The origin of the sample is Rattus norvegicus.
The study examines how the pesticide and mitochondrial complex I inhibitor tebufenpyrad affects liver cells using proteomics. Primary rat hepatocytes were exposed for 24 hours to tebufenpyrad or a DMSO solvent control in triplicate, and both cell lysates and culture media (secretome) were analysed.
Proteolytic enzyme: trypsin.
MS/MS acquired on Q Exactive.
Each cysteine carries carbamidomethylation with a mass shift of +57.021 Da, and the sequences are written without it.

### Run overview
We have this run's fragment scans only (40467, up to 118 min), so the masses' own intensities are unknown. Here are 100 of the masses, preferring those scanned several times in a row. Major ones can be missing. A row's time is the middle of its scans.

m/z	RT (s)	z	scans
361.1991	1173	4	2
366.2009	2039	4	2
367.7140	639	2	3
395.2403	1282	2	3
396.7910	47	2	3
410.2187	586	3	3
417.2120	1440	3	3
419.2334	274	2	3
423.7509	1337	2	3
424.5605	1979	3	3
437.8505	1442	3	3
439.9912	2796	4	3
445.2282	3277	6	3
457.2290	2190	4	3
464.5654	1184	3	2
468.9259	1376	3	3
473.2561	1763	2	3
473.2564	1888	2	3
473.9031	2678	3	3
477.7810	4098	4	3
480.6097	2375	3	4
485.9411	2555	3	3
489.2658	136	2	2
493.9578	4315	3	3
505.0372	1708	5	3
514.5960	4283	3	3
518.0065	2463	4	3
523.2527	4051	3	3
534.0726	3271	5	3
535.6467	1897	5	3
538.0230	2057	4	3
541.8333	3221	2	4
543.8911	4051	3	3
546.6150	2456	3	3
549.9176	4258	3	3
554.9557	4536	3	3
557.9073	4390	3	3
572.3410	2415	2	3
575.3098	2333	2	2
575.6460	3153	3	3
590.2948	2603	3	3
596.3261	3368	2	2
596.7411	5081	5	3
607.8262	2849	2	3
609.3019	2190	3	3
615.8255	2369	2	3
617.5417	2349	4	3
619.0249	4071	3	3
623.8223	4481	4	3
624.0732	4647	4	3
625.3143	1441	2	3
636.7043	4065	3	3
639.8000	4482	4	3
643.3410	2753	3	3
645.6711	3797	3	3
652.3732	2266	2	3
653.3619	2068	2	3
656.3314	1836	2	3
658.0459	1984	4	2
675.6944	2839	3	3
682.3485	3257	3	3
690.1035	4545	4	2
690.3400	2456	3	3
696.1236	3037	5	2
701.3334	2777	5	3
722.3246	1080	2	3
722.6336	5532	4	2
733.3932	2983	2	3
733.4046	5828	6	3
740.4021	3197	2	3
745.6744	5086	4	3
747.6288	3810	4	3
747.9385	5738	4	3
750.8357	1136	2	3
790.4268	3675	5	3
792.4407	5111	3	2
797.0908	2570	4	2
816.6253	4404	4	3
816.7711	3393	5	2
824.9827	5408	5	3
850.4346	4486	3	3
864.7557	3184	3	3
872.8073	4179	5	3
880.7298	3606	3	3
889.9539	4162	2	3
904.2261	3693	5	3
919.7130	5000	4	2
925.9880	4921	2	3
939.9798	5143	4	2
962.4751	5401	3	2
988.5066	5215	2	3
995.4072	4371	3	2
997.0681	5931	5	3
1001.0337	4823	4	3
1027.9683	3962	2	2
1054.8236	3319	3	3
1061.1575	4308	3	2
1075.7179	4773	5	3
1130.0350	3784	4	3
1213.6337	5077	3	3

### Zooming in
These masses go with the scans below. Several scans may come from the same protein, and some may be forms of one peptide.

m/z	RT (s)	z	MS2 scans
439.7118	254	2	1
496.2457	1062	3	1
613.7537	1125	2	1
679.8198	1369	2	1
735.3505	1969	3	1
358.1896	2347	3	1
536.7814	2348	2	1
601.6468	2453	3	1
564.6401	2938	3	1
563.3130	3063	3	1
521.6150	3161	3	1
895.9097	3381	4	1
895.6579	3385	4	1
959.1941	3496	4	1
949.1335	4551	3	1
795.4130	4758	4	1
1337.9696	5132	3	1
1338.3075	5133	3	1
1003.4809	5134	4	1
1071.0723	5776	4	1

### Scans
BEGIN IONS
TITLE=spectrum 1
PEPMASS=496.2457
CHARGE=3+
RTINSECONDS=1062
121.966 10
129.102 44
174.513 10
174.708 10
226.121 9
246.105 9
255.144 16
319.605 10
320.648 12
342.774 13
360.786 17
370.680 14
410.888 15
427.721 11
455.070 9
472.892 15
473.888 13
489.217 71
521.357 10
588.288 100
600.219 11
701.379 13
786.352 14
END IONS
Ions assigned:
y2-17: 255.144
y4: 489.217
y5: 588.288
y6: 701.379
b7: 786.352
Possible identities:
#1 KANCPNTLVGCPR, 90%

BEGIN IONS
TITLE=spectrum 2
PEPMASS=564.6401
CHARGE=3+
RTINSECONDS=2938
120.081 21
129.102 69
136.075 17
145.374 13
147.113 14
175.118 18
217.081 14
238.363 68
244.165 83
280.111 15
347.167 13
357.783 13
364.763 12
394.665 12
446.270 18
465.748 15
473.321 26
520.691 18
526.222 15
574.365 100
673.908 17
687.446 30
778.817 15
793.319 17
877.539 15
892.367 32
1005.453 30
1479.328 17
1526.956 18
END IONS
Ions assigned:
immonium F: 120.081
y1-18: 129.102
y1: 147.113
b5^2: 280.111
y4: 473.321
y5: 574.365
y12^2: 673.908
y6: 687.446
b7: 793.319
b8: 892.367
b9: 1005.453
Possible identities:
#1 DDN[Deamidated]GRFSVLITGLRK, 95%

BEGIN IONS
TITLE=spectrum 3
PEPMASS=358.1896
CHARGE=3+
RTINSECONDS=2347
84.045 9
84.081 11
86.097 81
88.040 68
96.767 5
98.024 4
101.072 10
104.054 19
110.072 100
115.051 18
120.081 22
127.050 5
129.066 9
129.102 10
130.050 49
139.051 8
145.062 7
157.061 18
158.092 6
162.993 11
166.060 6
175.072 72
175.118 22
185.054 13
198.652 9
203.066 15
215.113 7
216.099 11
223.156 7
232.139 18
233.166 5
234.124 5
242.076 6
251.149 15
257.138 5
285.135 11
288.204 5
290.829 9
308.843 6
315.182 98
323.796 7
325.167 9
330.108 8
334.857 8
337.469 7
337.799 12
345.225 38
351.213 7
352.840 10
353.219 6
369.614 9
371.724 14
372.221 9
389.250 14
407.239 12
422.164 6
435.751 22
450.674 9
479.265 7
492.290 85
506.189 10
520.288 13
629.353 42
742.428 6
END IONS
Ions assigned:
immonium L/I: 86.097
a1: 88.040
GA-28 internal: 101.072
immonium H: 110.072
immonium F: 120.081
SG-18 internal: 127.050
GA internal: 129.066
SG internal: 145.062
y1-17: 158.092
a2: 175.072
y1: 175.118
b2-18: 185.054
b2: 203.066
y2-17: 215.113
SGA internal: 216.099
LH-28 internal: 223.156
y2: 232.139
b3-18: 242.076
LH internal: 251.149
HF-28 internal: 257.138
HF internal: 285.135
y5^2: 315.182
y3: 345.225
y6^2: 371.724
y7^2: 407.239
y8^2: 435.751
y9^2: 479.265
y4: 492.290
y5: 629.353
y6: 742.428
Possible identities:
#1 DSGALHFLGR, 99%

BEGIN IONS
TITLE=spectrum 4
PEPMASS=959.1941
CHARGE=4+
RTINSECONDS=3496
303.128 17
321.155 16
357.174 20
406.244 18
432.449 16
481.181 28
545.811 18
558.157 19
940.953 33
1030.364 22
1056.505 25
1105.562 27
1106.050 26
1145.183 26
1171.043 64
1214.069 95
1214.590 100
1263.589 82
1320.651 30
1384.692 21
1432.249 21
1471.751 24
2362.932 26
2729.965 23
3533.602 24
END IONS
Ions assigned:
b3: 303.128
y15^2: 940.953
y19^2: 1171.043
y20^2: 1214.590
y22^2: 1320.651
y23^2: 1384.692
Possible identities:
#1 QSSVSCDQSSQIVSMTLN[Deamidated]PVKKEDEGWYWCGVK, 45%
#2 QSSVSCDQSSQIVSMTLNPVKKEDEGWYWCGVK with an M+1 precursor, 5%
#3 something else, 50%

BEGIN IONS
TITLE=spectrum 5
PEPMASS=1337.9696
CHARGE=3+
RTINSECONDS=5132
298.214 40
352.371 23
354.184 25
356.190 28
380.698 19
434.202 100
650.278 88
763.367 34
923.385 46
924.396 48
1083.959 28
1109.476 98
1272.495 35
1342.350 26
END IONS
Ions assigned:
b3: 298.214
y4: 434.202
y6: 650.278
y7: 763.367
y9: 1109.476
Possible identities:
#1 LALFDQPGSGAYTVILNQLTTQDSGFYWCLTDGDSR with an M+2 precursor, 50%
#2 LALFDQPGSGAYTVILN[Deamidated]QLTTQDSGFYWCLTDGDSR with an M+1 precursor, 5%
#3 something else, 45%

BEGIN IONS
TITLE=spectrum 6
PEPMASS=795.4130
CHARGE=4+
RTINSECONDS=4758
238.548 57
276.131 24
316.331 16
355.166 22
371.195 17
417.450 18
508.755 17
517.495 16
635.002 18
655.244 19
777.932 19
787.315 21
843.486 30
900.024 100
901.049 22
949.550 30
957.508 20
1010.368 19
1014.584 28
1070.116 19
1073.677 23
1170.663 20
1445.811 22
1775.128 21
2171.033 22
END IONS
Ions assigned:
LQE internal: 371.195
y13-18^2: 777.932
y14^2: 843.486
y15^2: 900.024
y16^2: 949.550
y9: 1073.677
Possible identities:
#1 AMSQDGASQFQEVILQELELSVKKELEK with an M+1 precursor, 50%
#2 something else, 50%

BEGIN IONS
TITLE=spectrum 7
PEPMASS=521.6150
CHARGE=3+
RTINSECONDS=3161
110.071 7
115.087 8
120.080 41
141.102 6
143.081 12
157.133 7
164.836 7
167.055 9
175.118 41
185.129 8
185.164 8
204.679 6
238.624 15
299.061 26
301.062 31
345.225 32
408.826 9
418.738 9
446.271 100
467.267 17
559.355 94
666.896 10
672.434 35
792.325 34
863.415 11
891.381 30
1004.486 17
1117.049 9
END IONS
Ions assigned:
immonium F: 120.080
y1: 175.118
y3: 345.225
y4: 446.271
y5: 559.355
y12^2: 666.896
y6: 672.434
b7: 792.325
b8: 891.381
b9: 1004.486
Possible identities:
#1 DDNGRFSVLITGLR, 99%

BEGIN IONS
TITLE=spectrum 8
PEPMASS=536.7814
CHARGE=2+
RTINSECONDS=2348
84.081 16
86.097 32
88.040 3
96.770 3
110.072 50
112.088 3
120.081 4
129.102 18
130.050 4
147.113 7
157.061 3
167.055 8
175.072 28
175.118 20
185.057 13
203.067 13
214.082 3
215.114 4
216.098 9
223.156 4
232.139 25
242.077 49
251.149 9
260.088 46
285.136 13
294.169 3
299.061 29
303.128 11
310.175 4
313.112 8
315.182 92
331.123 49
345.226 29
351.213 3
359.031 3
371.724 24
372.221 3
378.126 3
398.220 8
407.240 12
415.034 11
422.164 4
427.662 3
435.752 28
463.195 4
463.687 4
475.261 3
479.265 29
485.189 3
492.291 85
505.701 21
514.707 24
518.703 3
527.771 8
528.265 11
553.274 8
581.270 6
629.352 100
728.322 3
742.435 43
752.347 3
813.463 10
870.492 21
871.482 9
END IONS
Same neutral mass as scan 3, in a different charge state and at about the same time. Shared peaks include that scan's y4, y5, y5^2, y6, y6^2, y7^2, y8^2 and y9^2.
Ions assigned:
immonium L/I: 86.097
a1: 88.040
immonium H: 110.072
immonium R-17: 112.088
immonium F: 120.081
a2: 175.072
y1: 175.118
b2-18: 185.057
b2: 203.067
y2-17: 215.114
SGA internal: 216.098
LH-28 internal: 223.156
y2: 232.139
b3-18: 242.077
LH internal: 251.149
b3: 260.088
HF internal: 285.136
a4: 303.128
b4-18: 313.112
y5^2: 315.182
b4: 331.123
y3: 345.226
y6^2: 371.724
LHF internal: 398.220
y7^2: 407.240
y8^2: 435.752
y4-17: 475.261
y9^2: 479.265
y4: 492.291
p-18^2: 527.771
p-17^2: 528.265
a6: 553.274
b6: 581.270
y5: 629.352
b7: 728.322
y6: 742.435
y7: 813.463
y8: 870.492
Possible identities:
#1 DSGALHFLGR, 99%

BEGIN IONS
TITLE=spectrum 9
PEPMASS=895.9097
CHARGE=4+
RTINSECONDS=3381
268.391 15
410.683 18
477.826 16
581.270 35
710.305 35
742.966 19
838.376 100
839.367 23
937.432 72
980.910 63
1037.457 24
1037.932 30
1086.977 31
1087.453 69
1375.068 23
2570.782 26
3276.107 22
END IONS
Ions assigned:
y7-18^2: 410.683
y5: 581.270
y6: 710.305
y7: 838.376
y8: 937.432
b15^2: 980.910
b16^2: 1037.457
b17^2: 1086.977
Possible identities:
#1 YWCHWEADENGRCPVLVGTQALVQEGYEGR with an M+1 precursor, 55%
#2 something else, 45%

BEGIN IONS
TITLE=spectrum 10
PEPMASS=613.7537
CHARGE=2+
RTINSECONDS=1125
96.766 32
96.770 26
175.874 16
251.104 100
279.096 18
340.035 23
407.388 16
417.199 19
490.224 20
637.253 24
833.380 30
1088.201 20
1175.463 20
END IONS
Ions assigned:
a2: 251.104
b2: 279.096
y8^2: 417.199
y6: 637.253
y8: 833.380
Possible identities:
#1 DYDPVCGTDGK, 90%

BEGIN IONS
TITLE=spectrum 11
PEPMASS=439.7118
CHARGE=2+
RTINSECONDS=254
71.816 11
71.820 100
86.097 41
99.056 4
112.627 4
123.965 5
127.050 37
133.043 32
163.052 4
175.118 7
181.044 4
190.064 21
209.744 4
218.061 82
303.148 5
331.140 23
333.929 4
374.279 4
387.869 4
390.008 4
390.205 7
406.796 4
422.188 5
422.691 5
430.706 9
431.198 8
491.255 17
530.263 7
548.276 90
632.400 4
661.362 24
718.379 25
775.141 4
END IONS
Ions assigned:
immonium L/I: 86.097
a1: 133.043
y1: 175.118
a2: 190.064
b2: 218.061
a3: 303.148
b3: 331.140
y3: 390.205
p-18^2: 430.706
p-17^2: 431.198
y4: 491.255
y5-18: 530.263
y5: 548.276
y6: 661.362
y7: 718.379
Possible identities:
#1 CGLGTTNR, 99%

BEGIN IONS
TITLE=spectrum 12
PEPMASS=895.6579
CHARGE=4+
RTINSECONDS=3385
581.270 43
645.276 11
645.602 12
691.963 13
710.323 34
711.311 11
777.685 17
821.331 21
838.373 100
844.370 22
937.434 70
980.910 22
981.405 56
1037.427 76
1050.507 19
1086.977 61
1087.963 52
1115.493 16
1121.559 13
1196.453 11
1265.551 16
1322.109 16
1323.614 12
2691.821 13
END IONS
Ions assigned:
y5: 581.270
b16^3: 691.963
y6: 710.323
b19^3: 777.685
y7-17: 821.331
y7: 838.373
y8: 937.434
b15^2: 980.910
b16^2: 1037.427
y9: 1050.507
b17^2: 1086.977
b18^2: 1115.493
y10: 1121.559
b21^2: 1265.551
b22^2: 1322.109
Possible identities:
#1 YWCHWEADENGRCPVLVGTQALVQEGYEGR, 90%

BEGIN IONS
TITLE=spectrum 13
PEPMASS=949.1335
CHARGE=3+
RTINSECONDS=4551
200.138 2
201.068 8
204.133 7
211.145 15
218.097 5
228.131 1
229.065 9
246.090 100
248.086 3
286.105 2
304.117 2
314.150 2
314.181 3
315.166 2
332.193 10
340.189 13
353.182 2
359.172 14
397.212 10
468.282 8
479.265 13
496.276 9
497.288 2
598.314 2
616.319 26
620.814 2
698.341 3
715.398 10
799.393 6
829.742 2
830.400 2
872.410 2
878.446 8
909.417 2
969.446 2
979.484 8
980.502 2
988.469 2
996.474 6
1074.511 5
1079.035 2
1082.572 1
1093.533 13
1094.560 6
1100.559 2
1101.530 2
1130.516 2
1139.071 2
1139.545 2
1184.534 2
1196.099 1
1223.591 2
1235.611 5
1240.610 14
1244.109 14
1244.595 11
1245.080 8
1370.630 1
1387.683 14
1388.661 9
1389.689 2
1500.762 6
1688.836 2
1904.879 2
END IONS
Ions assigned:
y2: 204.133
LP internal: 211.145
a2: 218.097
b2-17: 229.065
b2: 246.090
y3-18: 314.181
y3-17: 315.166
y3: 332.193
b3: 359.172
y4: 479.265
PLEGV internal: 496.276
y5: 616.319
y10^2: 620.814
b6: 698.341
y6: 715.398
y22^3: 829.742
y7: 878.446
y8: 979.484
y17^2: 996.474
y19^2: 1074.511
y9: 1093.533
y20-17^2: 1130.516
b11-18: 1139.545
y10-17: 1223.591
y22-17^2: 1235.611
y10: 1240.610
y22^2: 1244.109
b12: 1244.595
y11-17: 1370.630
y11: 1387.683
y12: 1500.762
y14: 1688.836
Possible identities:
#1 MNLPLEGVSTDSTLFFNTYVHFQGK, 99%

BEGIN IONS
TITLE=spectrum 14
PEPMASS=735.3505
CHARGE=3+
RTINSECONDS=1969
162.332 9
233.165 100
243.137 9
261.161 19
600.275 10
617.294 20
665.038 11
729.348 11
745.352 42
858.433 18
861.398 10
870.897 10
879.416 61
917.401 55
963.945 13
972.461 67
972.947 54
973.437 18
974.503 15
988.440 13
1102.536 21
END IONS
Ions assigned:
a2: 233.165
b2: 261.161
y5-17: 600.275
y5: 617.294
p-18^3: 729.348
y6: 745.352
b7: 861.398
y15-17^2: 870.897
y15^2: 879.416
y8: 917.401
y17-17^2: 963.945
y17^2: 972.461
b8: 974.503
y9: 988.440
b9: 1102.536
Possible identities:
#1 LFADEREIQNAGDQAQENR, 99%

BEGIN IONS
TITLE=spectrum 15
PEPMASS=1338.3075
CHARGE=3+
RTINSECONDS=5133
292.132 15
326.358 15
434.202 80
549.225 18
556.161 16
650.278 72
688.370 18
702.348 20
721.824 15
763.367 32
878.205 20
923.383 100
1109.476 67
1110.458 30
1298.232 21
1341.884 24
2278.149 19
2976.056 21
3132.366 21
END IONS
Ions assigned:
GAY internal: 292.132
y4: 434.202
y5: 549.225
y6: 650.278
b6: 688.370
y7: 763.367
y9: 1109.476
Possible identities:
#1 LALFDQPGSGAYTVILNQLTTQDSGFYWCLTDGDSR with an M+3 precursor, 55%
#2 something else, 45%

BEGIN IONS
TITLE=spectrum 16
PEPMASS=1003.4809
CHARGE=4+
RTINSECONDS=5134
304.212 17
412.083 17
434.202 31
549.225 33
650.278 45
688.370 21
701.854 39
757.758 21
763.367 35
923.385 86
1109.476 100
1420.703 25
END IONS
Ions assigned:
y4: 434.202
y5: 549.225
y6: 650.278
b6: 688.370
y7: 763.367
y8: 923.385
y9: 1109.476
b14: 1420.703
Possible identities:
#1 LALFDQPGSGAYTVILNQLTTQDSGFYWCLTDGDSR with an M+1 precursor, 55%
#2 something else, 45%

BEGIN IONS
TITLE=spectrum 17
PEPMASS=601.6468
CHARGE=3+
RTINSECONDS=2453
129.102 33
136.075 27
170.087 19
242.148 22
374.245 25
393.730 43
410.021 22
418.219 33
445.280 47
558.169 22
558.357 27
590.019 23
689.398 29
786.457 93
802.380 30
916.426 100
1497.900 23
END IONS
Ions assigned:
y1-18: 129.102
IAG internal: 242.148
y4: 374.245
y8^2: 393.730
b3: 418.219
y5: 445.280
y6: 558.357
y7: 689.398
y8: 786.457
b7: 802.380
b8: 916.426
Possible identities:
#1 NFRPGTENTPMIAGLGK, 99%

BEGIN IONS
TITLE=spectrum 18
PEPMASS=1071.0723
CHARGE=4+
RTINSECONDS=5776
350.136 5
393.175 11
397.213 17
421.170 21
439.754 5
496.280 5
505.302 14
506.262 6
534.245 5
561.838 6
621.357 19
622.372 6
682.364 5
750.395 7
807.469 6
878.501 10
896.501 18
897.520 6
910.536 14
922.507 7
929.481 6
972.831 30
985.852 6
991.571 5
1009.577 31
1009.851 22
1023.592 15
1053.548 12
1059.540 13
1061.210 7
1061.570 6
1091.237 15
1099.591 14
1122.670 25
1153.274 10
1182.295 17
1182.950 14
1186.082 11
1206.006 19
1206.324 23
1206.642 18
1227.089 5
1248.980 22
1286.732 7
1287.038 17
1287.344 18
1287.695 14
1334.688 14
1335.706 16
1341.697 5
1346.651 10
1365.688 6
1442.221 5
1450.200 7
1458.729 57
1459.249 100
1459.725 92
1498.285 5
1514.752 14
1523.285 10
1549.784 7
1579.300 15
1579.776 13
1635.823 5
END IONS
Ions assigned:
b5: 496.280
b7: 682.364
y6: 807.469
b9-18: 878.501
b9: 896.501
y7: 922.507
y24^3: 972.831
b10-18: 991.571
b10: 1009.577
y8: 1059.540
b11: 1122.670
y10: 1334.688
y24-17^2: 1450.200
y24^2: 1458.729
y26^2: 1579.300
y27^2: 1635.823
Possible identities:
#1 VPLGESVTLLLIQPQCASDLDRVEVLVFQHDFLTWIK with an M+2 precursor, 75%
#2 VPLGESVTLLLIQ[Deamidated]PQCASDLDRVEVLVFQHDFLTWIK with an M+1 precursor, 15%

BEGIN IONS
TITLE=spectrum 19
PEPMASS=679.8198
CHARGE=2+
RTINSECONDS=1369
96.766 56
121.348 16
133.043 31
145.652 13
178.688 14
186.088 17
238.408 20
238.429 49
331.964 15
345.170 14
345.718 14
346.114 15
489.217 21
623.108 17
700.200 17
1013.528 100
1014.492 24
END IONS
Ions assigned:
immonium C(cam): 133.043
b2: 186.088
b3: 346.114
y4: 489.217
y9: 1013.528
Possible identities:
#1 ANCPNTLVGCPR, 90%

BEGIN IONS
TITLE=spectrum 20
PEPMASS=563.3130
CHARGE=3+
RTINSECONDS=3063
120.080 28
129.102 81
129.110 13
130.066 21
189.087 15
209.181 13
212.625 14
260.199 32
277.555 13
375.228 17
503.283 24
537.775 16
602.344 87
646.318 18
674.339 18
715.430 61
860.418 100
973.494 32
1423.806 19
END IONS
Ions assigned:
y1-18: 129.102
b2: 189.087
y2: 260.199
y3: 375.228
y4: 503.283
y5: 602.344
b6: 646.318
y6: 715.430
b8: 860.418
b9: 973.494
Possible identities:
#1 STTRAEVDLIVQDLK, 99%

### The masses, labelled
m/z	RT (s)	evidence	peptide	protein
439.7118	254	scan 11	CGLGTTNR	Pigr
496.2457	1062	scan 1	KANCPNTLVGCPR	Spink1l
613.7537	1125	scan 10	DYDPVCGTDGK	Spink1l
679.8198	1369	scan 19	ANCPNTLVGCPR	Spink1l
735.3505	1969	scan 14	LFADEREIQNAGDQAQENR	Pigr
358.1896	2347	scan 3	DSGALHFLGR	Agt
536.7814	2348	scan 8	DSGALHFLGR	Agt
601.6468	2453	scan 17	NFRPGTENTPMIAGLGK	Scly
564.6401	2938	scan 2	DDN[Deamidated]GRFSVLITGLRK	Pigr
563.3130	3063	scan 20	STTRAEVDLIVQDLK	Scly
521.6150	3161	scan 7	DDNGRFSVLITGLR	Pigr
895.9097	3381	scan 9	YWCHWEADENGRCPVLVGTQALVQEGYEGR with an M+1 precursor (uncertain)	Pigr, if the peptide is right
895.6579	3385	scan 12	YWCHWEADENGRCPVLVGTQALVQEGYEGR	Pigr
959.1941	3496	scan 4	QSSVSCDQSSQIVSMTLN[Deamidated]PVKKEDEGWYWCGVK (only a guess)	Pigr, if the peptide is right
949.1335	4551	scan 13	MNLPLEGVSTDSTLFFNTYVHFQGK	Agt
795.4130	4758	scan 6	AMSQDGASQFQEVILQELELSVKKELEK with an M+1 precursor (only a guess)	Ugp2, if the peptide is right
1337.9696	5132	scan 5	LALFDQPGSGAYTVILNQLTTQDSGFYWCLTDGDSR with an M+2 precursor (uncertain)	Pigr, if the peptide is right
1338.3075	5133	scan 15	LALFDQPGSGAYTVILNQLTTQDSGFYWCLTDGDSR with an M+3 precursor (uncertain)	Pigr, if the peptide is right
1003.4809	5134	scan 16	LALFDQPGSGAYTVILNQLTTQDSGFYWCLTDGDSR with an M+1 precursor (uncertain)	Pigr, if the peptide is right
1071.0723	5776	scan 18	VPLGESVTLLLIQPQCASDLDRVEVLVFQHDFLTWIK with an M+2 precursor (uncertain)	Agt

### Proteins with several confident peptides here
- Scans 1, 10 and 19: 3 peptides of Serine protease inhibitor Kazal-type 1-like (Spink1l, P09656). These scans cover residues 29-52 of its 79 residues.
- Scans 2, 7, 11, 12 and 14: 5 peptides of Polymeric immunoglobulin receptor (Pigr, P15083). These scans cover residues 110-117, 302-316, 382-411 and 609-627 of its 769 residues. Scans 4, 5, 9, 15 and 16 may belong here too.
- Scans 3, 8, 13 and 18: 3 peptides of Angiotensinogen (Agt, P01015). These scans cover residues 254-278, 325-361 and 460-469 of its 477 residues.
- Scans 17 and 20: 2 peptides of Selenocysteine lyase (Scly, Q68FT9). These scans cover residues 279-295 and 408-422 of its 432 residues.